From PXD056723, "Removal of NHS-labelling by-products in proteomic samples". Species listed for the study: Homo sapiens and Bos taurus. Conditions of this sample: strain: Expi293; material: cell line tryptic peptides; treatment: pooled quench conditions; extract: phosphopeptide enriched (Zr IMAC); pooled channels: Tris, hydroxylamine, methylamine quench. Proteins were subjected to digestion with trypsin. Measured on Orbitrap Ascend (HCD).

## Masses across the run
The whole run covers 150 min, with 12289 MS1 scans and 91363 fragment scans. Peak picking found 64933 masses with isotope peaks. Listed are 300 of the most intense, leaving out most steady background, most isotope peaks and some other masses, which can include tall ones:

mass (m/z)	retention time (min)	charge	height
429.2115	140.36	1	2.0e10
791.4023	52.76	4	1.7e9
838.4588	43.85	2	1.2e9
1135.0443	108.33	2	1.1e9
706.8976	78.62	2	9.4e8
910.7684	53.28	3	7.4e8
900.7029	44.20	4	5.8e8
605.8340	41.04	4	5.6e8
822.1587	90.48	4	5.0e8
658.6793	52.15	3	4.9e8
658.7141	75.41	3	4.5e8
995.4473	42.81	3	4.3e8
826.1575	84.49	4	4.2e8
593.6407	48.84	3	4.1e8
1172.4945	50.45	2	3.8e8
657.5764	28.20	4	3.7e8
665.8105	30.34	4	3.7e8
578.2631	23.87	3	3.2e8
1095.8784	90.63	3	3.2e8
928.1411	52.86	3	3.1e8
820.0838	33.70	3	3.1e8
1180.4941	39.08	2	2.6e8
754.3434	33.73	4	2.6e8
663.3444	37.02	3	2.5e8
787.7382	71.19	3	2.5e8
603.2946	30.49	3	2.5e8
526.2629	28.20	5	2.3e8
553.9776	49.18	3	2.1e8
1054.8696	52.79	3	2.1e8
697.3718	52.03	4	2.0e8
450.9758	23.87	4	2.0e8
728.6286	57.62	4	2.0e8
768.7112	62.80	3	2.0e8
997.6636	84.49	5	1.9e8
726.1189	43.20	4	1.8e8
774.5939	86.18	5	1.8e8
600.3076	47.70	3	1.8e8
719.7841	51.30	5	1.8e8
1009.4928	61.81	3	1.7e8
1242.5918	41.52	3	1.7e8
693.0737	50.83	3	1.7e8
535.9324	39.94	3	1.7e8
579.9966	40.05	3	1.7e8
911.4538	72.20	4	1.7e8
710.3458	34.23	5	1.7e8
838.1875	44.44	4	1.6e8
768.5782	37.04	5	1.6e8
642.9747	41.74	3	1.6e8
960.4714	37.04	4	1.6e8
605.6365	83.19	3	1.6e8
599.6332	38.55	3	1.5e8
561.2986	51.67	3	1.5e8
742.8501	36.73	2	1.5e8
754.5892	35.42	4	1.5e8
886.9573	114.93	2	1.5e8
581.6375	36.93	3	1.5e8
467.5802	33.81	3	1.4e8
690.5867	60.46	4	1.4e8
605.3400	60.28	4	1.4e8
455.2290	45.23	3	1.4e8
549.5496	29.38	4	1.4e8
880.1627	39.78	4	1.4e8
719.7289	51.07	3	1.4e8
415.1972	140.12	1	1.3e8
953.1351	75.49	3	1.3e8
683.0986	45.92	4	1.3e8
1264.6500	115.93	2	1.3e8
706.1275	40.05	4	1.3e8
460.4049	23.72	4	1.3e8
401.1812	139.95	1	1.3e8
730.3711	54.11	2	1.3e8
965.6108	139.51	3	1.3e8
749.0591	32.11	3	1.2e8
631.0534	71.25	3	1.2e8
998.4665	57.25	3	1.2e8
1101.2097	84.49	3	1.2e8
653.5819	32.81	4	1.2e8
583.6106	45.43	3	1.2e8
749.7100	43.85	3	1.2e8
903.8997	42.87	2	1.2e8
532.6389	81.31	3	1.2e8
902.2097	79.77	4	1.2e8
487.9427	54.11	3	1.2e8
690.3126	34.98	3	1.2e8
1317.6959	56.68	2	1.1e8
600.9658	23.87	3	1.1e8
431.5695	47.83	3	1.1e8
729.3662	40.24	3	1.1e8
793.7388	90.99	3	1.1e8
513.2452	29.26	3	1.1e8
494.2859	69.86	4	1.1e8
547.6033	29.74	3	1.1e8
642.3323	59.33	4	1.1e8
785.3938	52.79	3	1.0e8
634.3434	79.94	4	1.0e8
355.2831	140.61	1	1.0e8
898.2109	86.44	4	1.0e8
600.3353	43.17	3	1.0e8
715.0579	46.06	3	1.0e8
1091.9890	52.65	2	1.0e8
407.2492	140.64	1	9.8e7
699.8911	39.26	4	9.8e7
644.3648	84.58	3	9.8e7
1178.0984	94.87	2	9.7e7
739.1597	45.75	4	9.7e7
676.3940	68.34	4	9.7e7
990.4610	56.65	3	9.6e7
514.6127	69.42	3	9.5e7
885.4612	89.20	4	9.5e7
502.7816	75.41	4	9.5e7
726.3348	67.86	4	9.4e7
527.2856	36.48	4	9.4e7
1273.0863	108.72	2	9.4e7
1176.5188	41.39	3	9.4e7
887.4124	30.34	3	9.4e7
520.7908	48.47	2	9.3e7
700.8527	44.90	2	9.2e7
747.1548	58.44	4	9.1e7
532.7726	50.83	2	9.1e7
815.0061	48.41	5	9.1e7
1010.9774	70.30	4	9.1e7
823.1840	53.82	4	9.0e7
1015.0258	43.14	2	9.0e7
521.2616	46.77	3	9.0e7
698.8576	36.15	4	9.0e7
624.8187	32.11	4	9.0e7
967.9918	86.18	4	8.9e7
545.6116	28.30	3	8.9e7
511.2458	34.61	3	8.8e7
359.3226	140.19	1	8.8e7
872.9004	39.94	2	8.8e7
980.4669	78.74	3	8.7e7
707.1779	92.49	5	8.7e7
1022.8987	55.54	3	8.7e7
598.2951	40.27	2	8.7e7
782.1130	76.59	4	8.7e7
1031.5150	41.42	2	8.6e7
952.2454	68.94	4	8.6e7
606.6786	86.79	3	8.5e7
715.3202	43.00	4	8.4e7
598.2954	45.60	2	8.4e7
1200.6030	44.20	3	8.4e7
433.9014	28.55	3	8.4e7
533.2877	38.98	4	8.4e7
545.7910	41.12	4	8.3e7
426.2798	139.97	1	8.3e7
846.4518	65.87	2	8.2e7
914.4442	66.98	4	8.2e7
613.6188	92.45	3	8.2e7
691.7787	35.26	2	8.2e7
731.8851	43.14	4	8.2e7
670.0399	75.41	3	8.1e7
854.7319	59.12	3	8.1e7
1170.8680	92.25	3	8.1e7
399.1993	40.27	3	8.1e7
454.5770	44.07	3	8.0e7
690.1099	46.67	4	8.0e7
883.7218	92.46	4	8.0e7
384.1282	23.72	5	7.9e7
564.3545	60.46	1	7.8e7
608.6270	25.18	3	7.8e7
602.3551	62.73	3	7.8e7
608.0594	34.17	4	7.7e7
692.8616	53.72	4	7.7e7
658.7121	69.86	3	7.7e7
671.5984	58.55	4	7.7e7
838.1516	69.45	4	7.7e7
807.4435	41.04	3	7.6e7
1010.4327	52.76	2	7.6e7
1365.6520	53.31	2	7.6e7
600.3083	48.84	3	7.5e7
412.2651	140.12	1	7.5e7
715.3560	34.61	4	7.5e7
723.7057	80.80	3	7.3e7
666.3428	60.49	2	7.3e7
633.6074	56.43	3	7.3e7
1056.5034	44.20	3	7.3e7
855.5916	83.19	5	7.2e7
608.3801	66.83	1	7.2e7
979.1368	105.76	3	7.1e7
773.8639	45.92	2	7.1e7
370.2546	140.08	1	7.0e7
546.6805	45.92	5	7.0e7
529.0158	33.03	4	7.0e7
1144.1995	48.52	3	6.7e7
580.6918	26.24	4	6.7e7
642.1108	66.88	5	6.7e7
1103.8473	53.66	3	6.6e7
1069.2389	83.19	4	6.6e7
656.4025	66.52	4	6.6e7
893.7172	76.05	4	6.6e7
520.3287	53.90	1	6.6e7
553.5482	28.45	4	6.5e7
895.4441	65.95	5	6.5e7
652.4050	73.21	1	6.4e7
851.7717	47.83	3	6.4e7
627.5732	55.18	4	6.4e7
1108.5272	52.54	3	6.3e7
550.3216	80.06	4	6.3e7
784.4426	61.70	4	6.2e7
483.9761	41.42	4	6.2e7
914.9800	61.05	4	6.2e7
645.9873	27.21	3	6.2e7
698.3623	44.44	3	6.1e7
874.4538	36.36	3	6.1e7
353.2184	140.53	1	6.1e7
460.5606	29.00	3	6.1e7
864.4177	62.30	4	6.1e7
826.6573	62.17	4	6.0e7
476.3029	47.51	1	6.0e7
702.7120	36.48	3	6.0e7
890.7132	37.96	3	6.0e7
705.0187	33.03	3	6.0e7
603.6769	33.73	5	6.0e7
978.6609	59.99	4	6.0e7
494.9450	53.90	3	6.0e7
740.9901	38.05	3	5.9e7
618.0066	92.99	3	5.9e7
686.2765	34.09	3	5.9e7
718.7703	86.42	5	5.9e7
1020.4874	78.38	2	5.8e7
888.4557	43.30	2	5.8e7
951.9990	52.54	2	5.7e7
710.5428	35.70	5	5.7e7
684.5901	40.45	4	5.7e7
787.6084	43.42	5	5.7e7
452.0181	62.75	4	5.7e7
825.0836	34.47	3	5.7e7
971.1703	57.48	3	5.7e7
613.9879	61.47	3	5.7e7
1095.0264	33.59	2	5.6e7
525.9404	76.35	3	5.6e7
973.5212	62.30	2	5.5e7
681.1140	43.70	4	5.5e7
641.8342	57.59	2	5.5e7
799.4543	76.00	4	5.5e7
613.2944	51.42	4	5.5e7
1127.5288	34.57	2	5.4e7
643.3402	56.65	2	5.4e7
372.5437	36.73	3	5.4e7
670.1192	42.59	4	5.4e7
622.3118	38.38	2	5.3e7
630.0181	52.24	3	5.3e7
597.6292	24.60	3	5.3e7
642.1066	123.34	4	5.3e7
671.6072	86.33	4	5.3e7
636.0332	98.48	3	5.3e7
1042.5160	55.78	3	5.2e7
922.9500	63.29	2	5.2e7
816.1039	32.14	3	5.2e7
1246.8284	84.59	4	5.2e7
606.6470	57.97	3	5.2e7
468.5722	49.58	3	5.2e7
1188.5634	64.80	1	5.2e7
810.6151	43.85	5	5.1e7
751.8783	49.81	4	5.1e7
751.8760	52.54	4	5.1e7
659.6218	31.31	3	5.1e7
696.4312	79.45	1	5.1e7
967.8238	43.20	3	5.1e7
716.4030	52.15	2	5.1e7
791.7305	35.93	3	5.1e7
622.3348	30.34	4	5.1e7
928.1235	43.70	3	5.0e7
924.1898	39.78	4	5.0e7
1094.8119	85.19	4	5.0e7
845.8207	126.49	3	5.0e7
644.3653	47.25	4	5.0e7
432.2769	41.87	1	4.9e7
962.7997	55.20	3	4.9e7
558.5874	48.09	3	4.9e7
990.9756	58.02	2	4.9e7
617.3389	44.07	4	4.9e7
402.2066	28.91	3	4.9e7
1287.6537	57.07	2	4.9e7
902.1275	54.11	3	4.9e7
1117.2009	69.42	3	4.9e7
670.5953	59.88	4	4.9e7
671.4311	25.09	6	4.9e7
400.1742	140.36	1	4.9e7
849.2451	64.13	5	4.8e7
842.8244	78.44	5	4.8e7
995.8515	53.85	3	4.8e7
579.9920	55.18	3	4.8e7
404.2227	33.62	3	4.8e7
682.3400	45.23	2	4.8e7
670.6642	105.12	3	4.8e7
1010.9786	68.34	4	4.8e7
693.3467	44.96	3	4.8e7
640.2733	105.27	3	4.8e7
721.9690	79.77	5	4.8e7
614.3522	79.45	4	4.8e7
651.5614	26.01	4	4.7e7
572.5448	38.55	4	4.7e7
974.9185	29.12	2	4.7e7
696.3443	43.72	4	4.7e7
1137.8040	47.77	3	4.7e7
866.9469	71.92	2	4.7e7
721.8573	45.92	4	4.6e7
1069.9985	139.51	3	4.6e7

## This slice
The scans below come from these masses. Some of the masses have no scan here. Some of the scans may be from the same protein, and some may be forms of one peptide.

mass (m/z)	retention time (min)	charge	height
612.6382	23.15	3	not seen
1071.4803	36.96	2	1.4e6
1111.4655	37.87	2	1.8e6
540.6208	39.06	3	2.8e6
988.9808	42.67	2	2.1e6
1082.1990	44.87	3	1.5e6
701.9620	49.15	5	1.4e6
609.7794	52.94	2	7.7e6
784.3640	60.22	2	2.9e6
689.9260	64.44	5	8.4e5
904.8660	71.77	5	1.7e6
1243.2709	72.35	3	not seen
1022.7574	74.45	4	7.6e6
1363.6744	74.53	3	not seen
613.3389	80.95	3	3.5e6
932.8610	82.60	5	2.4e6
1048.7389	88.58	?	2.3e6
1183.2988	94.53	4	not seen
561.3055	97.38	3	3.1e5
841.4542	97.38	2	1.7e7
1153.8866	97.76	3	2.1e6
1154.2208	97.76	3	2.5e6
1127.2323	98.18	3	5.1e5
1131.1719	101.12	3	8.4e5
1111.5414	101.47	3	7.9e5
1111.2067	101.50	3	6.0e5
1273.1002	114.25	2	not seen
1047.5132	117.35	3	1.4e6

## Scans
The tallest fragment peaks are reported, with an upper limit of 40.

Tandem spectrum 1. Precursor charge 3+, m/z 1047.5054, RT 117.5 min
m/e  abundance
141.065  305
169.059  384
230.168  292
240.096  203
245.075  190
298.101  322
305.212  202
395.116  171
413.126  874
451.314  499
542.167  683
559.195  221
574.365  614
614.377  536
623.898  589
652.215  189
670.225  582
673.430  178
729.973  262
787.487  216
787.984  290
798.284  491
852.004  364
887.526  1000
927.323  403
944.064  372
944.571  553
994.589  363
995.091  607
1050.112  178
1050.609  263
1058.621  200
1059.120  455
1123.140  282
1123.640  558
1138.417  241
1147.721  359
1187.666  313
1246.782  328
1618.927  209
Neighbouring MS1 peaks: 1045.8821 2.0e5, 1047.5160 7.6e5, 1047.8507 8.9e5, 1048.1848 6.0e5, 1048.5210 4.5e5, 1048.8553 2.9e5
Matched peaks: 451.31 [y1]; 614.38 [y2]; 1147.72 [y4]; 574.37 [y4^2+]; 1246.78 [y5]; 623.90 [y5^2+]; 673.43 [y6^2+]; 729.97 [y7^2+]; 787.49 [y8^2+]; 852.00 [y9^2+]; 887.53 [y10^2+]; 944.06 [y11^2+]; 994.59 [y12^2+]; 1058.62 [y13^2+]; 1123.14 [y14^2+]; 1050.11 [y13-17^2+]; 169.06 [b2-98]; 298.10 [b3-98]; 413.13 [b4-98]; 542.17 [b5-98]; 670.23 [b6-98]; 798.28 [b7-98]; 927.32 [b8-98]; 245.08 [int(ED)]; 305.21 [whole tag]; 787.98 [y8^2+ 13C]; 944.57 [y11^2+ 13C]; 995.09 [y12^2+ 13C]; 1050.61 [y13-17^2+ 13C]; 1059.12 [y13^2+ 13C]; 1123.64 [y14^2+ 13C]
Best hit: (+42.01)-S(+79.97)GEDEQQEQTIAEDLVVTK(+304.21)YK(+304.21), 99%
Source protein: Proliferation-associated protein 2G4 (PA2G4, Q9UQ80)

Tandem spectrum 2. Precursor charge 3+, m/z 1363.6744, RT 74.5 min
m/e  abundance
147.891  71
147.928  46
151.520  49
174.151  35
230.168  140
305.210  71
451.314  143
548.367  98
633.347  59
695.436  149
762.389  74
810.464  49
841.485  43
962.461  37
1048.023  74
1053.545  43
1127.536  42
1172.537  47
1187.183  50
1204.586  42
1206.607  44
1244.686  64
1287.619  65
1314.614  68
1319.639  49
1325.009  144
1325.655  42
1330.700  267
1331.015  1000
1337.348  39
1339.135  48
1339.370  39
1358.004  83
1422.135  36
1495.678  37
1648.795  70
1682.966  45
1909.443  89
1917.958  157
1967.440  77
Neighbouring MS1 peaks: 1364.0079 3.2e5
Matched peaks: 451.31 [y1]; 548.37 [y2]; 695.44 [y3]; 810.46 [y4]; 1053.55 [y6]; 841.49 [y9^2+]; 633.35 [b4]; 762.39 [b5]; 962.46 [b7]; 1204.59 [b9]; 305.21 [whole tag]
Best hit: (+304.21)-GAAEEAELEDS(+79.97)DDEEK(+304.21)PVK(+304.21)QDDFPK(+304.21) via the M+1 peak, 85%
Source protein: Tuftelin-interacting protein 11 (TFIP11, Q9UBB9)

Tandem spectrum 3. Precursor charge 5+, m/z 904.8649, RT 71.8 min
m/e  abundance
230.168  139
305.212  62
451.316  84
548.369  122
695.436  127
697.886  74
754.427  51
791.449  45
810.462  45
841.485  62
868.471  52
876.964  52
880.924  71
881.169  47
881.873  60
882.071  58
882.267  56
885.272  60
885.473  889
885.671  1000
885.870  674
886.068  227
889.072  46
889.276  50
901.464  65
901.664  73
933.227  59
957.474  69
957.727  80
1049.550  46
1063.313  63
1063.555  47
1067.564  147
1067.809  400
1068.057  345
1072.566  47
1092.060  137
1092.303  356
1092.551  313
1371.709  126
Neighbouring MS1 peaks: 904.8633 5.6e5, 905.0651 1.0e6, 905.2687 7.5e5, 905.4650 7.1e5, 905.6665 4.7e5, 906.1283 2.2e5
Matched peaks: 451.32 [y1]; 548.37 [y2]; 695.44 [y3]; 810.46 [y4]; 841.49 [y9^2+]; 791.45 [y12^3+]; 697.89 [b8^2+]; 754.43 [b9^2+]; 885.27 [precursor-98^5+]; 901.46 [precursor-17^5+]; 305.21 [whole tag]; 901.66 [precursor-17^5+ 13C]
Best hit: (+304.21)-K(+304.21)GAAEEAELEDS(+79.97)DDEEK(+304.21)PVK(+304.21)QDDFPK(+304.21), 90%
Source protein: Tuftelin-interacting protein 11 (TFIP11, Q9UBB9)

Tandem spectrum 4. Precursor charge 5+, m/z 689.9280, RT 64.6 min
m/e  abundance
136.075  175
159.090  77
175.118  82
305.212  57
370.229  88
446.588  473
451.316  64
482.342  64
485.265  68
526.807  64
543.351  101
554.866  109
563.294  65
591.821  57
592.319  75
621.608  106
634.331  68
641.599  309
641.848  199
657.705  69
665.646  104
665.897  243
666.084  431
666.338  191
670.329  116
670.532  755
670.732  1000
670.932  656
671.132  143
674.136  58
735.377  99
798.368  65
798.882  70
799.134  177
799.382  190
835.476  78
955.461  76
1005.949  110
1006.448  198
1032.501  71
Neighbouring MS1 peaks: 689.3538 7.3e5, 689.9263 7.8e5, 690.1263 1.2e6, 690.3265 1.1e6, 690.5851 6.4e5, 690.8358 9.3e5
Matched peaks: 175.12 [y1]; 526.81 [y7^2+]; 446.59 [y9^3+]; 563.29 [b2]; 634.33 [b3]; 735.38 [b4]; 955.46 [b6]; 1005.95 [b15-98^2+]; 670.33 [precursor-98^5+]; 136.08 [Imm-Y]; 159.09 [Imm-W]; 305.21 [whole tag]; 1006.45 [b15-98^2+ 13C]
Best hit: (+304.21)-EEATYGVWAERDS(+79.97)DDERPSFGGK(+304.21)R, 70%; or (+304.21)-EEATY(+79.97)GVWAERDSDDERPSFGGK(+304.21)R, 10%; or (+304.21)-EEATYGVWAERDSDDERPS(+79.97)FGGK(+304.21)R, 5%
The doubt is over which residue is modified.
Source protein: Tuftelin-interacting protein 11 (TFIP11, Q9UBB9)

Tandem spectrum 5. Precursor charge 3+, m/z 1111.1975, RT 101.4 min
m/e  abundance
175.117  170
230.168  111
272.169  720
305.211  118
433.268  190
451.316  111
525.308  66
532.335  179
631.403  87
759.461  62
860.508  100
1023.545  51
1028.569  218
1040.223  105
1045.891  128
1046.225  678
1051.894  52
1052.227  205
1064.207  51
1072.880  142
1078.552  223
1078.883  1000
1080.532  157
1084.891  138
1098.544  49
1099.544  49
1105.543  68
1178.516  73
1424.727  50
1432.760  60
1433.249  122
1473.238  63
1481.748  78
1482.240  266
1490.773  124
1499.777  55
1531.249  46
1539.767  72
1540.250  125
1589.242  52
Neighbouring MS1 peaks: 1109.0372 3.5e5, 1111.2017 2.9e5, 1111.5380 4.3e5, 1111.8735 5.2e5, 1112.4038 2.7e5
Matched peaks: 175.12 [y1]; 272.17 [y2]; 1178.52 [y11]; 433.27 [b1]; 532.34 [b2]; 631.40 [b3]; 759.46 [b4]; 860.51 [b5]; 525.31 [y5-98]; 1080.53 [y11-98]; 1028.57 [b16-98^2+]; 1481.75 [b25-98^2+]; 1078.55 [precursor-98^3+]; 305.21 [whole tag]; 1482.24 [b25-98^2+ 13C]
Best hit: (+304.21)-QVVQTPNTVLSTPFRT(+79.97)PSNGAEGLT(+79.97)PR, 40%; or (+304.21)-QVVQTPNT(+79.97)VLSTPFRTPSNGAEGLT(+79.97)PR, 20%; or (+304.21)-QVVQTPNTVLST(+79.97)PFRTPSNGAEGLT(+79.97)PR, 10%; or (+304.21)-QVVQTPNTVLS(+79.97)TPFRTPSNGAEGLT(+79.97)PR, 10%
The doubt is over which residue is modified.
Source protein: Cell division cycle 5-like protein (CDC5L, Q99459), if the peptide is right

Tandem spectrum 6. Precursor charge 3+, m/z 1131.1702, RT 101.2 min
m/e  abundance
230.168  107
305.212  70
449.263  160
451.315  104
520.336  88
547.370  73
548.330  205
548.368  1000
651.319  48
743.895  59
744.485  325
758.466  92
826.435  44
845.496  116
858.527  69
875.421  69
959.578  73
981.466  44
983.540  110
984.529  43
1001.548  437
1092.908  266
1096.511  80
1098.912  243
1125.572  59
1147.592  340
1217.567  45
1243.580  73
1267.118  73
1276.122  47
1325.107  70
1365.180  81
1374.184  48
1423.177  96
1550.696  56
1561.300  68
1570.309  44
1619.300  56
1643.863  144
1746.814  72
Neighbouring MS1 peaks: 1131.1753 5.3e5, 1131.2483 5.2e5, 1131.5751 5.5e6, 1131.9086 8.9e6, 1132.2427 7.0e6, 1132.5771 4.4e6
Matched peaks: 451.32 [y1]; 984.53 [y5]; 1096.51 [b7]; 1243.58 [b8]; 305.21 [whole tag]
Best hit: (+304.21)-TTQSMQDFPVVDS(+79.97)EEEAEEEFQK(+304.21), 55%
Source protein: Tuftelin-interacting protein 11 (TFIP11, Q9UBB9), if the peptide is right

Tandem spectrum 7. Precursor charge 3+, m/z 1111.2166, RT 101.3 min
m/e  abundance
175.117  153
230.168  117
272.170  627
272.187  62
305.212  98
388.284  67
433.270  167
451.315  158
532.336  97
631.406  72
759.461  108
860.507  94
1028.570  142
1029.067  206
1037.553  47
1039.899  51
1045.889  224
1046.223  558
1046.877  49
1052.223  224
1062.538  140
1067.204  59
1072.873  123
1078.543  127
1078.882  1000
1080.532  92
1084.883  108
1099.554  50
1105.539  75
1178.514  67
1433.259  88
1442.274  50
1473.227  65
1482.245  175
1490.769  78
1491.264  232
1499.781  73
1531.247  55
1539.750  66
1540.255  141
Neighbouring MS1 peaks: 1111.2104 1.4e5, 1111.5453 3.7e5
Matched peaks: 175.12 [y1]; 272.17 [y2]; 1178.51 [y11]; 433.27 [b1]; 532.34 [b2]; 631.41 [b3]; 759.46 [b4]; 860.51 [b5]; 1080.53 [y11-98]; 1028.57 [b16-98^2+]; 1078.54 [precursor-98^3+]; 1105.54 [precursor-17^3+]; 305.21 [whole tag]; 1029.07 [b16-98^2+ 13C]
Best hit: (+304.21)-QVVQTPNTVLSTPFRT(+79.97)PSNGAEGLT(+79.97)PR, 35%; or (+304.21)-QVVQTPNT(+79.97)VLSTPFRTPSNGAEGLT(+79.97)PR, 20%; or (+304.21)-QVVQTPNTVLST(+79.97)PFRTPSNGAEGLT(+79.97)PR, 10%; or (+304.21)-QVVQTPNTVLS(+79.97)TPFRTPSNGAEGLT(+79.97)PR, 10%
The doubt is over which residue is modified.
Source protein: Cell division cycle 5-like protein (CDC5L, Q99459), if the peptide is right

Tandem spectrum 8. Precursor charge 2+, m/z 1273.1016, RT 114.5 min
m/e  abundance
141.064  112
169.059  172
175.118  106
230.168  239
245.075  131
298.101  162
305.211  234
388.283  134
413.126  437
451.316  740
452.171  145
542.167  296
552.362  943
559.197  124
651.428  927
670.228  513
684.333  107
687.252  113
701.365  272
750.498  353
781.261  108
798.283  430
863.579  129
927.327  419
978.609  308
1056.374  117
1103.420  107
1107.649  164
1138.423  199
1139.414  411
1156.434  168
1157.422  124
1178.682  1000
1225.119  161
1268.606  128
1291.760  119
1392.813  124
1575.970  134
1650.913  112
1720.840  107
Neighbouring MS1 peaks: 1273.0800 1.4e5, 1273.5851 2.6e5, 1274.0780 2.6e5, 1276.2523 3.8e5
Matched peaks: 451.32 [y1]; 552.36 [y2]; 651.43 [y3]; 750.50 [y4]; 863.58 [y5]; 978.61 [y6]; 1107.65 [y7]; 1178.68 [y8]; 1291.76 [y9]; 1392.81 [y10]; 169.06 [b2-98]; 298.10 [b3-98]; 413.13 [b4-98]; 542.17 [b5-98]; 670.23 [b6-98]; 798.28 [b7-98]; 927.33 [b8-98]; 1156.43 [b10-98]; 245.08 [int(ED)]; 305.21 [whole tag]
Best hit: (+42.01)-S(+79.97)GEDEQQEQTIAEDLVVTK(+304.21), 90%
Source protein: Proliferation-associated protein 2G4 (PA2G4, Q9UQ80)

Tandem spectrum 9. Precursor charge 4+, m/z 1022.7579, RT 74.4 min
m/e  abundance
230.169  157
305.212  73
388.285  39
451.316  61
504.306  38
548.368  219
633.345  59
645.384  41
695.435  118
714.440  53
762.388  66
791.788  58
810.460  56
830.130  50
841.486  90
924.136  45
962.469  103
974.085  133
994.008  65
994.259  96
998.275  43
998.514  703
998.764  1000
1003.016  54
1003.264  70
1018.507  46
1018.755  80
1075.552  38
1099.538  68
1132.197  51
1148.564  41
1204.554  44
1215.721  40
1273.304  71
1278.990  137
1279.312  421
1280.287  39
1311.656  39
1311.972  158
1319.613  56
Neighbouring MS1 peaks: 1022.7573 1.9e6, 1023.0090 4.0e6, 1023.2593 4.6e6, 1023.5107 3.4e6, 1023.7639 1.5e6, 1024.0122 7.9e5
Relative to scan 3, the neutral mass is about 432.29 Da lighter. Recurring here: that scan's y1, y2, y3, y4 and y9^2+.
Matched peaks: 451.32 [y1]; 548.37 [y2]; 695.44 [y3]; 810.46 [y4]; 841.49 [y9^2+]; 504.31 [b3]; 633.35 [b4]; 762.39 [b5]; 962.47 [b7]; 1075.55 [b8]; 1319.61 [b10]; 1018.51 [precursor-17^4+]; 305.21 [whole tag]; 1018.76 [precursor-17^4+ 13C]
Best hit: (+304.21)-GAAEEAELEDS(+79.97)DDEEK(+304.21)PVK(+304.21)QDDFPK(+304.21), 90%
Source protein: Tuftelin-interacting protein 11 (TFIP11, Q9UBB9)

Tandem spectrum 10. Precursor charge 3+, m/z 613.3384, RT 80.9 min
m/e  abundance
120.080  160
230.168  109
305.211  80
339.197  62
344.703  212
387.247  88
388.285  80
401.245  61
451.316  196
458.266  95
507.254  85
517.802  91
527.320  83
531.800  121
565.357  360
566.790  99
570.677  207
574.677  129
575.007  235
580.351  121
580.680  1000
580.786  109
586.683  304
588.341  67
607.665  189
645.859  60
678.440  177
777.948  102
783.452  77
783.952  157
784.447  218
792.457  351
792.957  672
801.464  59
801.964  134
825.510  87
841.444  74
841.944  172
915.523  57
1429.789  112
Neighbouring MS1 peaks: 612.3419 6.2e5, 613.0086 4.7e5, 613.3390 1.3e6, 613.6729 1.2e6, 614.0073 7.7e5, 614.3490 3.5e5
Matched peaks: 451.32 [y1]; 565.36 [y2]; 678.44 [y3]; 825.51 [y4]; 507.25 [b6^2+]; 580.79 [b7^2+]; 344.70 [b4-98^2+]; 401.25 [b5-98^2+]; 915.52 [b6-98]; 458.27 [b6-98^2+]; 531.80 [b7-98^2+]; 588.34 [b8-98^2+]; 580.68 [precursor-98^3+]; 607.67 [precursor-17^3+]; 120.08 [Imm-F]; 305.21 [whole tag]
Best hit: (+304.21)-RASS(+79.97)LNFLNK(+304.21), 75%; or (+304.21)-RAS(+79.97)SLNFLNK(+304.21), 25%
The doubt is over which residue is modified.
Source protein: Kinesin light chain 2 (KLC2, Q9H0B6)

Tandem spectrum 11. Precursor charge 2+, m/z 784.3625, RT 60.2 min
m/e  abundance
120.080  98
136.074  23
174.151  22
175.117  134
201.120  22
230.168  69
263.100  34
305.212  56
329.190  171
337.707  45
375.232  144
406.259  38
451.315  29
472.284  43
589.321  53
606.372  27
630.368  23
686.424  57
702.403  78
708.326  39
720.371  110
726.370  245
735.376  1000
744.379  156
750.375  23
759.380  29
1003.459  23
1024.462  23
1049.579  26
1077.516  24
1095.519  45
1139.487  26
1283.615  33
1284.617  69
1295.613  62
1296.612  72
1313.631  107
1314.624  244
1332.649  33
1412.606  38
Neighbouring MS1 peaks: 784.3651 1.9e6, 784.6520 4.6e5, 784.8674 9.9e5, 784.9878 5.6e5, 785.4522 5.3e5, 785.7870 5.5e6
Matched peaks: 175.12 [y1]; 375.23 [y3]; 708.33 [y6]; 406.26 [b1]; 606.37 [b3]; 1095.52 [b8-98]; 735.38 [precursor-98^2+]; 305.21 [whole tag]
Best hit: (+304.21)-TLSS(+79.97)SSMDLSR, 55%; or (+304.21)-TLSSS(+79.97)SMDLSR, 40%
The doubt is over which residue is modified.
Source protein: Kinesin light chain 2 (KLC2, Q9H0B6)

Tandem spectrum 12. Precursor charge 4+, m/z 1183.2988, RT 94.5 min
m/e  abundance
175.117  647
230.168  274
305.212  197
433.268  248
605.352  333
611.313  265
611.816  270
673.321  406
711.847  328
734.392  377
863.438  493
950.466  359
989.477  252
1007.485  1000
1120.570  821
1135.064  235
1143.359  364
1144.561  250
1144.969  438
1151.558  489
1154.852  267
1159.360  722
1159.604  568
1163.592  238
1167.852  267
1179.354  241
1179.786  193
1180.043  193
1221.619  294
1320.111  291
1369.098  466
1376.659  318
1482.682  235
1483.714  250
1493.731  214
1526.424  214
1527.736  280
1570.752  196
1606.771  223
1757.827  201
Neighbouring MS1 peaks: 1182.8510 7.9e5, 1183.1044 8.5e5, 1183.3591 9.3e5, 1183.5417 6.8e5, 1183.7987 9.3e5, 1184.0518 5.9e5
Matched peaks: 175.12 [y1]; 673.32 [y6]; 433.27 [b1]; 605.35 [b3]; 734.39 [b4]; 863.44 [b5]; 950.47 [b6]; 1007.49 [b7]; 1120.57 [b8]; 1221.62 [b9]; 1493.73 [b12]; 989.48 [b7-18]; 305.21 [whole tag]
Best hit: (+304.21)-QTAEESGITNSASSTLLSEYNVTNNSVALRT(+79.97)PRT(+79.97)PASQDR, 10%; or (+304.21)-QTAEESGITNSASS(+79.97)TLLSEYNVTNNSVALRTPRT(+79.97)PASQDR, 5%; or (+304.21)-QTAEESGITNSASSTLLSEYNVTNNS(+79.97)VALRTPRT(+79.97)PASQDR, 5%; or (+304.21)-QTAEESGITNSASSTLLS(+79.97)EYNVTNNSVALRTPRT(+79.97)PASQDR, 5%
The doubt is over which residue is modified.
Source protein: Cell division cycle 5-like protein (CDC5L, Q99459), if the peptide is right

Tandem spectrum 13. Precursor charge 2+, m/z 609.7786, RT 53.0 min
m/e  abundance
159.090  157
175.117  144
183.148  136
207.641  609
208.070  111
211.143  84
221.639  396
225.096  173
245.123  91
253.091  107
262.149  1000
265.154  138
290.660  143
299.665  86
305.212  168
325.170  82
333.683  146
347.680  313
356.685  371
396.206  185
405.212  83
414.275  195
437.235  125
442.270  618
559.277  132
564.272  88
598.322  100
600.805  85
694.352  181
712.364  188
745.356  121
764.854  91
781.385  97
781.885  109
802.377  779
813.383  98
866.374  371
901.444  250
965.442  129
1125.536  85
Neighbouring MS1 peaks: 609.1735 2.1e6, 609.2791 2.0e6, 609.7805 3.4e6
Matched peaks: 175.12 [y1]; 262.15 [y2]; 442.27 [b1]; 245.12 [y2-17]; 598.32 [b3-98]; 712.36 [b4-98]; 356.69 [b4-98^2+]; 414.28 [a1]; 305.21 [whole tag]
Best hit: (+304.21)-HSS(+79.97)NFSR, 75%; or (+304.21)-HS(+79.97)SNFSR, 15%
The doubt is over which residue is modified.
Source protein: Tubulin polyglutamylase TTLL6 (TTLL6, Q8N841)

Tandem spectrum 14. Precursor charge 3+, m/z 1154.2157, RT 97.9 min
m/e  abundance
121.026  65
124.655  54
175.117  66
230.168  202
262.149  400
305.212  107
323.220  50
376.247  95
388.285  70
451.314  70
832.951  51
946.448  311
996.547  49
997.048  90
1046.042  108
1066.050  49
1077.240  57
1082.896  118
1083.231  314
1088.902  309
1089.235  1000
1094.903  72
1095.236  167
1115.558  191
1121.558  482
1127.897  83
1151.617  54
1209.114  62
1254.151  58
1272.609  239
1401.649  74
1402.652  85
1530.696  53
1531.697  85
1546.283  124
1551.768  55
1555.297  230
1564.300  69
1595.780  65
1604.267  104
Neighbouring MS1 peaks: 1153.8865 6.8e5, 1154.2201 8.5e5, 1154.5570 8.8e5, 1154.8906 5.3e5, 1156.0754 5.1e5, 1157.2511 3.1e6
Matched peaks: 175.12 [y1]; 262.15 [y2]; 946.45 [y10]; 1272.61 [y13]; 1401.65 [y14]; 1530.70 [y15]; 376.25 [b1]; 832.95 [b9^2+]; 1066.05 [y18-98^2+]; 1046.04 [b13-98^2+]; 1209.11 [b16-98^2+]; 1121.56 [precursor-98^3+]; 305.21 [whole tag]; 1402.65 [y14 13C]; 1531.70 [y15 13C]
Best hit: (+304.21)-ASS(+79.97)LNFLN(+0.98)K(+304.21)S(+79.97)VEEPTQPGGTGLSDSR, 55%; or (+304.21)-AS(+79.97)SLNFLNK(+304.21)S(+79.97)VEEPTQPGGTGLSDSR via the M+1 peak, 10%; or (+304.21)-ASS(+79.97)LN(+0.98)FLNK(+304.21)S(+79.97)VEEPTQPGGTGLSDSR, 10%; or (+304.21)-ASS(+79.97)LNFLNK(+304.21)S(+79.97)VEEPTQPGGTGLSDSR via the M+1 peak, 10%
Source protein: Kinesin light chain 2 (KLC2, Q9H0B6)

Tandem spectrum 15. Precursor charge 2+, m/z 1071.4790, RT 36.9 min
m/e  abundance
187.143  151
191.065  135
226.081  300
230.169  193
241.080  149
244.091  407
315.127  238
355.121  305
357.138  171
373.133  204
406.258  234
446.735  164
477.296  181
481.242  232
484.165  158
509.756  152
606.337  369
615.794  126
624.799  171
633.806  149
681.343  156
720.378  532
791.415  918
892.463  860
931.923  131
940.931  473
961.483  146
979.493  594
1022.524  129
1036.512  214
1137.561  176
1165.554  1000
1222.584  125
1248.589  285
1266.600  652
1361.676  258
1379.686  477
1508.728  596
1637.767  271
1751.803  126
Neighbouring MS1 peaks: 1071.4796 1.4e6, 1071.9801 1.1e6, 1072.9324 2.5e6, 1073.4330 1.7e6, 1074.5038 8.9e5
Matched peaks: 191.07 [y2]; 406.26 [b1]; 477.30 [b2]; 606.34 [b3]; 720.38 [b4]; 791.42 [b5]; 892.46 [b6]; 979.49 [b7]; 1036.51 [b8]; 1165.55 [b9]; 1266.60 [b10]; 1379.69 [b11]; 1508.73 [b12]; 1637.77 [b13]; 1751.80 [b14]; 244.09 [y3-18]; 373.13 [y4-18]; 961.48 [b7-18]; 1248.59 [b10-18]; 1361.68 [b11-18]; 1137.56 [a9]; 315.13 [int(AEN)]
Best hit: (+304.21)-TAENATSGETLEENEAGD, 99%
Source protein: Proliferation-associated protein 2G4 (PA2G4, Q9UQ80)

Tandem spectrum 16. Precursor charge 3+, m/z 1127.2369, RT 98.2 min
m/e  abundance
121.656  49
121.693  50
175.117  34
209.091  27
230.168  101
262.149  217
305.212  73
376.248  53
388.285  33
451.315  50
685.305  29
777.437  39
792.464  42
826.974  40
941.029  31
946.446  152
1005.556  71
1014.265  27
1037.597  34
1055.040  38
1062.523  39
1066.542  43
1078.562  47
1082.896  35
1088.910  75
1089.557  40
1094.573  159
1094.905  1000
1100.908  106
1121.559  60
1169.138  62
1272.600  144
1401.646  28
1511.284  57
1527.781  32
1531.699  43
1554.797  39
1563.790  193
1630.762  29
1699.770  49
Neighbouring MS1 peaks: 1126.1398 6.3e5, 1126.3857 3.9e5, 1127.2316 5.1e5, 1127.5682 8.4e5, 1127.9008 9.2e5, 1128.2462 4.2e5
Matched peaks: 175.12 [y1]; 262.15 [y2]; 946.45 [y10]; 1272.60 [y13]; 1401.65 [y14]; 376.25 [b1]; 777.44 [b5]; 1037.60 [b7]; 792.46 [b9^2+]; 826.97 [b10-98^2+]; 941.03 [b12-98^2+]; 1005.56 [b13-98^2+]; 1094.57 [precursor-98^3+]; 1121.56 [precursor-17^3+]; 305.21 [whole tag]
Best hit: (+304.21)-ASSLNFLNK(+304.21)S(+79.97)VEEPTQPGGTGLSDSR, 90%
Source protein: Kinesin light chain 2 (KLC2, Q9H0B6)

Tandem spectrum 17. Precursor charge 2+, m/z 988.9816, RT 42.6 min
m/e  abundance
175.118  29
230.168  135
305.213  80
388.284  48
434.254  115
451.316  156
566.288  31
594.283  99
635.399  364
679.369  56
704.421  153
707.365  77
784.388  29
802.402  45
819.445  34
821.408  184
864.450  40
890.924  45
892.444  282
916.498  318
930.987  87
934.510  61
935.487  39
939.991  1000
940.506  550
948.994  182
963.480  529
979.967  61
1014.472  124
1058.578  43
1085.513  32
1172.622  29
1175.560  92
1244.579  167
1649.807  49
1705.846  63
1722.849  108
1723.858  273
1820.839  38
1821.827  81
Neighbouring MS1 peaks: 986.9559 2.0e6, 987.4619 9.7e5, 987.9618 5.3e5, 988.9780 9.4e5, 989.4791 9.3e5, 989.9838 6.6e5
Matched peaks: 451.32 [y1]; 635.40 [y3]; 802.40 [y4]; 1014.47 [y6]; 1085.51 [y7]; 434.25 [b1]; 594.28 [b2]; 707.37 [b3]; 821.41 [b4]; 892.44 [b5]; 963.48 [b6]; 1175.56 [b8]; 704.42 [y4-98]; 784.39 [y4-18]; 819.45 [y5-98]; 916.50 [y6-98]; 1058.58 [y8-98]; 1172.62 [y9-98]; 1244.58 [b9-98]; 566.29 [a2]; 679.37 [a3]; 864.45 [a5]; 935.49 [a6]; 939.99 [precursor-98^2+]; 979.97 [precursor-18^2+]; 305.21 [whole tag]
Best hit: (+304.21)-EC(+57.02)INAAPDS(+79.97)PSK(+304.21), 99%
Source protein: BRCA1-associated protein (BRAP, Q7Z569)

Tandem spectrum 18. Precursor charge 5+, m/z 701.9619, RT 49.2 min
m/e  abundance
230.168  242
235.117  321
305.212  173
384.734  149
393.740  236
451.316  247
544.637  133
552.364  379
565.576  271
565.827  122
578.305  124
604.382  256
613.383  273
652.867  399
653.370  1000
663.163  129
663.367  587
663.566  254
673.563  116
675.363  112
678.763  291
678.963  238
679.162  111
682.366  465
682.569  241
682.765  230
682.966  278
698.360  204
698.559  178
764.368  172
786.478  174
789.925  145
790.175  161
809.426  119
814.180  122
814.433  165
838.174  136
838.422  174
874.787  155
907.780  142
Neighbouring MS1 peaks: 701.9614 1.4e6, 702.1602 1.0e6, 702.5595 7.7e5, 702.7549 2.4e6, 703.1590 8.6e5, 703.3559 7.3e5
Matched peaks: 451.32 [y1]; 552.36 [y2]; 786.48 [y4]; 393.74 [y4^2+]; 578.31 [b3]; 764.37 [b5]; 384.73 [y4-18^2+]; 698.36 [precursor-17^5+]; 305.21 [whole tag]; 698.56 [precursor-17^5+ 13C]
Best hit: (+304.21)-ESGADGASTS(+79.97)PRNQNK(+304.21)PFSVPHTK(+304.21) via the M+1 peak, 35%; or (+304.21)-ESGADGAS(+79.97)TSPRNQNK(+304.21)PFSVPHTK(+304.21) via the M+1 peak, 15%; or (+304.21)-ESGADGASTSPRNQNK(+304.21)PFS(+79.97)VPHTK(+304.21) via the M+1 peak, 5%; or (+304.21)-ESGADGAST(+79.97)SPRNQNK(+304.21)PFSVPHTK(+304.21) via the M+1 peak, 5%
The doubt is over which residue is modified.
Source protein: Transcriptional adapter 3 (TADA3, O75528), if the peptide is right

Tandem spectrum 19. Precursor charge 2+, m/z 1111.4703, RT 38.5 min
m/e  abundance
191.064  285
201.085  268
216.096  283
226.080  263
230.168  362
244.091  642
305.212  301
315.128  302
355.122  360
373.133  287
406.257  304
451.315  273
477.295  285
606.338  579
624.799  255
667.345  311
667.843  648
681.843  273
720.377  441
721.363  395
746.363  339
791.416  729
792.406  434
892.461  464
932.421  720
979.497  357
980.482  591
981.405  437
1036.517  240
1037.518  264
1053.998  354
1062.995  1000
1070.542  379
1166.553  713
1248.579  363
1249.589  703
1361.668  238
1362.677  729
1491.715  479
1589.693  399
Compared with scan 15, the neutral mass is about 79.98 Da heavier. The peaks in common include that scan's b2, b3, b4, b5, b6, b7, b8 and y2.
Matched peaks: 191.06 [y2]; 406.26 [b1]; 477.30 [b2]; 606.34 [b3]; 720.38 [b4]; 791.42 [b5]; 892.46 [b6]; 979.50 [b7]; 1036.52 [b8]; 244.09 [y3-18]; 373.13 [y4-18]; 1248.58 [b10-98]; 1361.67 [b11-98]; 315.13 [int(AEN)]; 305.21 [whole tag]; 1037.52 [b8 13C]
Best hit: (+304.21)-TAENATSGET(+79.97)LEENEAGD, 90%
Source protein: Proliferation-associated protein 2G4 (PA2G4, Q9UQ80)

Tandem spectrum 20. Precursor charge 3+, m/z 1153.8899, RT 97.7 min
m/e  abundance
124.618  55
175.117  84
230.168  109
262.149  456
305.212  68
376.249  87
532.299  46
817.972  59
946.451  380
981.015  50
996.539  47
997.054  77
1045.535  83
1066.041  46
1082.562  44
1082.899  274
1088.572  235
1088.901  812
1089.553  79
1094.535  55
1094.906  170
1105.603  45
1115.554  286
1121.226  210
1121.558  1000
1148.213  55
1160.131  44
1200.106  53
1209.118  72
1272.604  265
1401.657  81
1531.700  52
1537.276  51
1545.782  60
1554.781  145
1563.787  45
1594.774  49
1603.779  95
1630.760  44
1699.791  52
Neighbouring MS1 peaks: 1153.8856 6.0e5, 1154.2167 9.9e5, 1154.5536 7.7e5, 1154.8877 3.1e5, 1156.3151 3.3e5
Relative to scan 16, the neutral mass is about 79.96 Da heavier. The peaks in common include that scan's b1, y1, y2, y10, y13 and y14.
Matched peaks: 175.12 [y1]; 262.15 [y2]; 946.45 [y10]; 1272.60 [y13]; 1401.66 [y14]; 376.25 [b1]; 1094.54 [b13^2+]; 1066.04 [y18-98^2+]; 532.30 [b3-98]; 981.02 [b12-98^2+]; 1045.54 [b13-98^2+]; 1121.23 [precursor-98^3+]; 1148.21 [precursor-17^3+]; 305.21 [whole tag]
Best hit: (+304.21)-ASS(+79.97)LNFLNK(+304.21)S(+79.97)VEEPTQPGGTGLSDSR, 50%; or (+304.21)-AS(+79.97)SLNFLNK(+304.21)S(+79.97)VEEPTQPGGTGLSDSR, 40%
The doubt is over which residue is modified.
Source protein: Kinesin light chain 2 (KLC2, Q9H0B6)

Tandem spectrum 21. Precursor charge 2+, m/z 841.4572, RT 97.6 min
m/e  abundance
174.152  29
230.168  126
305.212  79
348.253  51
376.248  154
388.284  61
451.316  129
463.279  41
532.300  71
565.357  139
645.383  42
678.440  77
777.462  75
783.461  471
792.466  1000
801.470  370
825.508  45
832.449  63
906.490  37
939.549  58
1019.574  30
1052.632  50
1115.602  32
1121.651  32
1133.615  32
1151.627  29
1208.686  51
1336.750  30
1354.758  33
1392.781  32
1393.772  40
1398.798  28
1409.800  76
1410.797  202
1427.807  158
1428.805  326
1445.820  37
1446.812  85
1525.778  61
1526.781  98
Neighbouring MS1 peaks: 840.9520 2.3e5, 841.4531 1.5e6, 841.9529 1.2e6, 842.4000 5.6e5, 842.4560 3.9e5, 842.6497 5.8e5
Matched peaks: 451.32 [y1]; 565.36 [y2]; 678.44 [y3]; 825.51 [y4]; 939.55 [y5]; 1052.63 [y6]; 376.25 [b1]; 463.28 [b2]; 1121.65 [y7-98]; 1208.69 [y8-98]; 532.30 [b3-98]; 645.38 [b4-98]; 906.49 [b6-98]; 1019.57 [b7-98]; 1133.62 [b8-98]; 348.25 [a1]; 792.47 [precursor-98^2+]; 832.45 [precursor-18^2+]; 305.21 [whole tag]
Best hit: (+304.21)-ASS(+79.97)LNFLNK(+304.21), 99%
Source protein: Kinesin light chain 2 (KLC2, Q9H0B6)

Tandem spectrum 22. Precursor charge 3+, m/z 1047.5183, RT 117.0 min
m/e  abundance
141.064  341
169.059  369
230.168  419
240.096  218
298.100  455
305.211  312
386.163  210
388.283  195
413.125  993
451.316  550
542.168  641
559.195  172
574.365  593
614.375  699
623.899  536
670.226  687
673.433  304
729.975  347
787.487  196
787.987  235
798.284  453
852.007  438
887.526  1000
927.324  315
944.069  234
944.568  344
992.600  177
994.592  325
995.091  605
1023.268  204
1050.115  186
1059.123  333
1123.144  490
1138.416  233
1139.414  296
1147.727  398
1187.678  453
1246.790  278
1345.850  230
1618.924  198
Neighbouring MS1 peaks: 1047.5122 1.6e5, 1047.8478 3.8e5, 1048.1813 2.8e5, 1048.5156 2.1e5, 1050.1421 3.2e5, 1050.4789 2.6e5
Same precursor as scan 1 and at about the same time. Shared peaks include that scan's y6^2+, y7^2+, y8^2+, y9^2+, y10^2+, y11^2+, y12^2+ and y14^2+.
Matched peaks: 451.32 [y1]; 614.38 [y2]; 1147.73 [y4]; 574.37 [y4^2+]; 1246.79 [y5]; 623.90 [y5^2+]; 1345.85 [y6]; 673.43 [y6^2+]; 729.98 [y7^2+]; 787.49 [y8^2+]; 852.01 [y9^2+]; 887.53 [y10^2+]; 944.07 [y11^2+]; 994.59 [y12^2+]; 1123.14 [y14^2+]; 1050.12 [y13-17^2+]; 169.06 [b2-98]; 298.10 [b3-98]; 413.13 [b4-98]; 542.17 [b5-98]; 670.23 [b6-98]; 798.28 [b7-98]; 927.32 [b8-98]; 386.16 [int(EQQ)]; 305.21 [whole tag]; 787.99 [y8^2+ 13C]; 944.57 [y11^2+ 13C]; 995.09 [y12^2+ 13C]
Best hit: (+42.01)-S(+79.97)GEDEQQEQTIAEDLVVTK(+304.21)YK(+304.21), 99%
Source protein: Proliferation-associated protein 2G4 (PA2G4, Q9UQ80)

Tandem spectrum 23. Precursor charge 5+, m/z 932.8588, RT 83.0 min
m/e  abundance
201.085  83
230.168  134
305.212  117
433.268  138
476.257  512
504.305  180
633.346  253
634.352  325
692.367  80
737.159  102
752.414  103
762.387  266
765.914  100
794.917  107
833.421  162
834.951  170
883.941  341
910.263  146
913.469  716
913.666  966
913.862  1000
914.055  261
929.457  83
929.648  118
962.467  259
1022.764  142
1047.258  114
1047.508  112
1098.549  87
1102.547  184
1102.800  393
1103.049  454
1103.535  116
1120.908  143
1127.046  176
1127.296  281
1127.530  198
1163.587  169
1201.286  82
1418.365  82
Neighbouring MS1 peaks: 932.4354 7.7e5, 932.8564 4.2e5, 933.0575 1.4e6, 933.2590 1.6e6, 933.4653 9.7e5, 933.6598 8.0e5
Relative to scan 9, the neutral mass is about 572.26 Da heavier. Recurring here: that scan's b3, b4, b5 and b7.
Matched peaks: 476.26 [y4]; 634.35 [y8^2+]; 433.27 [b2]; 504.31 [b3]; 633.35 [b4]; 762.39 [b5]; 833.42 [b6]; 962.47 [b7]; 929.46 [precursor-17^5+]; 752.41 [int(K(+304.21)DFG)]; 305.21 [whole tag]
Best hit: (+304.21)-GAAEEAELEDS(+79.97)DDEEK(+304.21)PVK(+304.21)QDDFPK(+304.21)DFGPR, 90%
Source protein: Tuftelin-interacting protein 11 (TFIP11, Q9UBB9)

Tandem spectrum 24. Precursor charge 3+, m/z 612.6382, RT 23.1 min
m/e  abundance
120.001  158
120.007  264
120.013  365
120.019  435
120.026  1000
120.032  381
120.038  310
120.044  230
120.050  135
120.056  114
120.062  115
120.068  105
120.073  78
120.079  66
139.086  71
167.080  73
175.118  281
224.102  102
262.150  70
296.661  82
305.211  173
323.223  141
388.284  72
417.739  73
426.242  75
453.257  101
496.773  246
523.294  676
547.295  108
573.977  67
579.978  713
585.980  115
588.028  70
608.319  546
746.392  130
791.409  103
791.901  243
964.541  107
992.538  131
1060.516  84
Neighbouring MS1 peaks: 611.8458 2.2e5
Matched peaks: 175.12 [y1]; 426.24 [y4]; 523.29 [y5]; 262.15 [y5^2+]; 417.74 [b6^2+]; 453.26 [b7^2+]; 992.54 [b8]; 496.77 [b8^2+]; 296.66 [y6-98^2+]; 746.39 [y8-98]; 608.32 [b11-98^2+]; 964.54 [a8]; 579.98 [precursor-98^3+]; 305.21 [whole tag]
Best hit: (+304.21)-RGSSAAASPGS(+79.97)PPPGR, 90%
Source protein: Serine/threonine-protein kinase 32C (STK32C, Q86UX6)

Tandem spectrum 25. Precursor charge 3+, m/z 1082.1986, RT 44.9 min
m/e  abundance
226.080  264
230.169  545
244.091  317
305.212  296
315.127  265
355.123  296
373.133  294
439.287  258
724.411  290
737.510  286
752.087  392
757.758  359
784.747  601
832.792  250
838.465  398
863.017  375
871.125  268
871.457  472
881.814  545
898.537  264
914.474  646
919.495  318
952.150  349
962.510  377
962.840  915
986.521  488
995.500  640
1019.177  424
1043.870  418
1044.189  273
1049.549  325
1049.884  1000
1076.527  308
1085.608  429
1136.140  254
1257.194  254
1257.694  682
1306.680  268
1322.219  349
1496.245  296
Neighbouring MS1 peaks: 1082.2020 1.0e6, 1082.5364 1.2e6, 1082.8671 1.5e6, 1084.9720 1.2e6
Matched peaks: 737.51 [b1]; 244.09 [y3-18]; 373.13 [y4-18]; 439.29 [b3-98^2+]; 863.02 [b8-98^2+]; 898.54 [b9-98^2+]; 1085.61 [b13-98^2+]; 1136.14 [b14-98^2+]; 1257.19 [b16-98^2+]; 1049.55 [precursor-98^3+]; 1076.53 [precursor-17^3+]; 315.13 [int(AEN)]; 305.21 [whole tag]; 1049.88 [precursor-98^3+ 13C]; 1257.69 [b16-98^2+ 13C]
Best hit: (+304.21)-K(+304.21)AS(+79.97)K(+304.21)TAENATSGETLEENEAGD, 65%; or (+304.21)-K(+304.21)ASK(+304.21)T(+79.97)AENATSGETLEENEAGD, 15%
The doubt is over which residue is modified.
Source protein: Proliferation-associated protein 2G4 (PA2G4, Q9UQ80)

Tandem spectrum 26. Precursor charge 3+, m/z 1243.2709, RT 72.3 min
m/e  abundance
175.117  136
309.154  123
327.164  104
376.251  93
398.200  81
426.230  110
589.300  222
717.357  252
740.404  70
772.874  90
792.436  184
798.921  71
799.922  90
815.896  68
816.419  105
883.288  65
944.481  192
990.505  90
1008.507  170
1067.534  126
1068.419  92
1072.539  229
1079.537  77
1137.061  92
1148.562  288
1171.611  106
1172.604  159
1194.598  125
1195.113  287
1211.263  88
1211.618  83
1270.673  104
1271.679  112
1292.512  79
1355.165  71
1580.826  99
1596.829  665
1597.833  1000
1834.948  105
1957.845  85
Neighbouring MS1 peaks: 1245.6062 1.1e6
Matched peaks: 175.12 [y1]; 589.30 [y5]; 717.36 [y6]; 816.42 [y7]; 944.48 [y8]; 1072.54 [y9]; 1171.61 [y10]; 1270.67 [y11]; 1596.83 [y14]; 798.92 [y14^2+]; 376.25 [b1]; 792.44 [b5]; 1008.51 [b7]; 1079.54 [b8]; 990.51 [b7-18]; 1148.56 [b9-98]; 1957.85 [b17-18]; 309.15 [int(PTQ-18)]; 327.16 [int(PTQ)]; 426.23 [int(VPTQ)]; 1271.68 [y11 13C]; 1597.83 [y14 13C]
Best hit: (+304.21)-ASETVSEAS(+79.97)PGSTASQTGVPTQVVQQVQGTQQR, 80%
Source protein: MHC class II regulatory factor RFX1 (RFX1, P22670), if the peptide is right

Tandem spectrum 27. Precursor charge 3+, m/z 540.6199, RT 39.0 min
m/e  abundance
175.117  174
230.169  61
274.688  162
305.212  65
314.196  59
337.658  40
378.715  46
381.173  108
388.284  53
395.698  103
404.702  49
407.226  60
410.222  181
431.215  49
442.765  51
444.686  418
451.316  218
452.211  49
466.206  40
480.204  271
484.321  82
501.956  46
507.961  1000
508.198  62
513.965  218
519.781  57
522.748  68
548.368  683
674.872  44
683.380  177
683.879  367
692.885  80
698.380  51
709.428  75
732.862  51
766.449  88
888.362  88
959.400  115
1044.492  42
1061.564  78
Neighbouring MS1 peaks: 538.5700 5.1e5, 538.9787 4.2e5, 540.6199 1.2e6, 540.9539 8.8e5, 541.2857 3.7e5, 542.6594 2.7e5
Matched peaks: 451.32 [y1]; 548.37 [y2]; 274.69 [y2^2+]; 888.36 [b5]; 959.40 [b6]; 507.96 [precursor-98^3+]; 305.21 [whole tag]
Best hit: (+304.21)-S(+79.97)ATDEALPK(+304.21), 30%; or (+304.21)-SAT(+79.97)DEALPK(+304.21), 30%
The doubt is over which residue is modified.
Source protein: RALBP1 associated Eps domain containing 2 (REPS2, A0AAA9SRM9, Bos taurus), if the peptide is right

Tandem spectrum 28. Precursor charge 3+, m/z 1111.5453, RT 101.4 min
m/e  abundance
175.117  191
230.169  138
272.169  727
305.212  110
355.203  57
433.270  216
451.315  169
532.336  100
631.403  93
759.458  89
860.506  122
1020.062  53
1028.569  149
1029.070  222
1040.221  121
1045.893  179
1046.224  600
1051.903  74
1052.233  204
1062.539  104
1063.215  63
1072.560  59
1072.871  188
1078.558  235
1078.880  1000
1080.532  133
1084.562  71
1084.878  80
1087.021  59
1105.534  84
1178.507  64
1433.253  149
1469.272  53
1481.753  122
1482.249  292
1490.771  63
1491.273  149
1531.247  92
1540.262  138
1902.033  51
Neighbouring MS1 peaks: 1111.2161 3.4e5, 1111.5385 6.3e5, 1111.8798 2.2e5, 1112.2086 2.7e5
Matched peaks: 175.12 [y1]; 272.17 [y2]; 1178.51 [y11]; 433.27 [b1]; 532.34 [b2]; 631.40 [b3]; 759.46 [b4]; 860.51 [b5]; 355.20 [y3-98]; 1080.53 [y11-98]; 1028.57 [b16-98^2+]; 1105.53 [precursor-17^3+]; 305.21 [whole tag]; 1029.07 [b16-98^2+ 13C]
Best hit: (+304.21)-QVVQTPNTVLSTPFRT(+79.97)PSNGAEGLT(+79.97)PR via the M+1 peak, 40%; or (+304.21)-QVVQTPNT(+79.97)VLSTPFRTPSNGAEGLT(+79.97)PR via the M+1 peak, 20%; or (+304.21)-QVVQTPNTVLST(+79.97)PFRTPSNGAEGLT(+79.97)PR via the M+1 peak, 10%; or (+304.21)-QVVQTPNTVLS(+79.97)TPFRTPSNGAEGLT(+79.97)PR via the M+1 peak, 10%
The doubt is over which residue is modified.
Source protein: Cell division cycle 5-like protein (CDC5L, Q99459)

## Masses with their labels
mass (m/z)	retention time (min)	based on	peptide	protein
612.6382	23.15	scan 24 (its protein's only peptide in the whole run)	(+304.21)-RGSSAAASPGS(+79.97)PPPGR	STK32C (rests on one peptide)
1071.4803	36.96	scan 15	(+304.21)-TAENATSGETLEENEAGD	PA2G4
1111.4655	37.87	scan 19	(+304.21)-TAENATSGET(+79.97)LEENEAGD	PA2G4
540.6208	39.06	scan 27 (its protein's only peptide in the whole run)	(+304.21)-S(+79.97)ATDEALPK(+304.21) (only a guess)	REPS2, if the peptide is right (rests on one peptide)
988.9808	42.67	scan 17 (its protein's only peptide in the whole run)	(+304.21)-EC(+57.02)INAAPDS(+79.97)PSK(+304.21)	BRAP (rests on one peptide)
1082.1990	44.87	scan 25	(+304.21)-K(+304.21)AS(+79.97)K(+304.21)TAENATSGETLEENEAGD (site uncertain)	PA2G4
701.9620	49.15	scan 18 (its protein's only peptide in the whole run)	(+304.21)-ESGADGASTS(+79.97)PRNQNK(+304.21)PFSVPHTK(+304.21) via the M+1 peak (only a guess)	TADA3, if the peptide is right (rests on one peptide)
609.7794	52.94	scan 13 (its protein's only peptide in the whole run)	(+304.21)-HSS(+79.97)NFSR (site uncertain)	TTLL6 (rests on one peptide)
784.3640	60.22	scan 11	(+304.21)-TLSS(+79.97)SSMDLSR (site uncertain)	KLC2
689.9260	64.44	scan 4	(+304.21)-EEATYGVWAERDS(+79.97)DDERPSFGGK(+304.21)R (site uncertain)	TFIP11
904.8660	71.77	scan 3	(+304.21)-K(+304.21)GAAEEAELEDS(+79.97)DDEEK(+304.21)PVK(+304.21)QDDFPK(+304.21)	TFIP11
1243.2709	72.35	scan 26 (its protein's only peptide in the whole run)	(+304.21)-ASETVSEAS(+79.97)PGSTASQTGVPTQVVQQVQGTQQR (uncertain)	RFX1, if the peptide is right (rests on one peptide)
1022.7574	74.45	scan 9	(+304.21)-GAAEEAELEDS(+79.97)DDEEK(+304.21)PVK(+304.21)QDDFPK(+304.21)	TFIP11
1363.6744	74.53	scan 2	(+304.21)-GAAEEAELEDS(+79.97)DDEEK(+304.21)PVK(+304.21)QDDFPK(+304.21) via the M+1 peak	TFIP11
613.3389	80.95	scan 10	(+304.21)-RASS(+79.97)LNFLNK(+304.21) (site uncertain)	KLC2
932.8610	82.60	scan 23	(+304.21)-GAAEEAELEDS(+79.97)DDEEK(+304.21)PVK(+304.21)QDDFPK(+304.21)DFGPR	TFIP11
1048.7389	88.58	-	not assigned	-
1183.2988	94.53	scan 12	(+304.21)-QTAEESGITNSASSTLLSEYNVTNNSVALRT(+79.97)PRT(+79.97)PASQDR (only a guess)	CDC5L, if the peptide is right
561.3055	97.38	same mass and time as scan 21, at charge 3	(+304.21)-ASS(+79.97)LNFLNK(+304.21)	KLC2
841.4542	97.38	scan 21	(+304.21)-ASS(+79.97)LNFLNK(+304.21)	KLC2
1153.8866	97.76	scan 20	(+304.21)-ASS(+79.97)LNFLNK(+304.21)S(+79.97)VEEPTQPGGTGLSDSR (site uncertain)	KLC2
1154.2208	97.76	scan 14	(+304.21)-ASS(+79.97)LNFLN(+0.98)K(+304.21)S(+79.97)VEEPTQPGGTGLSDSR (modification uncertain)	KLC2
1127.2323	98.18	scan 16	(+304.21)-ASSLNFLNK(+304.21)S(+79.97)VEEPTQPGGTGLSDSR	KLC2
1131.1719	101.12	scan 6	(+304.21)-TTQSMQDFPVVDS(+79.97)EEEAEEEFQK(+304.21) (uncertain)	TFIP11, if the peptide is right
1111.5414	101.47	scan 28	(+304.21)-QVVQTPNTVLSTPFRT(+79.97)PSNGAEGLT(+79.97)PR via the M+1 peak (site uncertain)	CDC5L
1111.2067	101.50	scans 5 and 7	(+304.21)-QVVQTPNTVLSTPFRT(+79.97)PSNGAEGLT(+79.97)PR (only a guess)	CDC5L, if the peptide is right
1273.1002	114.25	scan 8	(+42.01)-S(+79.97)GEDEQQEQTIAEDLVVTK(+304.21)	PA2G4
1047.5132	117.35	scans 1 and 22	(+42.01)-S(+79.97)GEDEQQEQTIAEDLVVTK(+304.21)YK(+304.21)	PA2G4

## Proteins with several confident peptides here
- Scans 1, 8, 15, 19, 22 and 25: 4 peptides of Proliferation-associated protein 2G4 (PA2G4, Q9UQ80). These scans cover residues 2-22 and 373-394 of its 394 residues.
- Scans 2, 3, 4, 9 and 23: 4 peptides of Tuftelin-interacting protein 11 (TFIP11, Q9UBB9). These scans cover residues 47-70 and 87-117 of its 837 residues. Scan 6 may belong here too.
- Scans 10, 11, 14, 16, 20 and 21: 4 peptides of Kinesin light chain 2 (KLC2, Q9H0B6). These scans cover residues 579-616 of its 622 residues.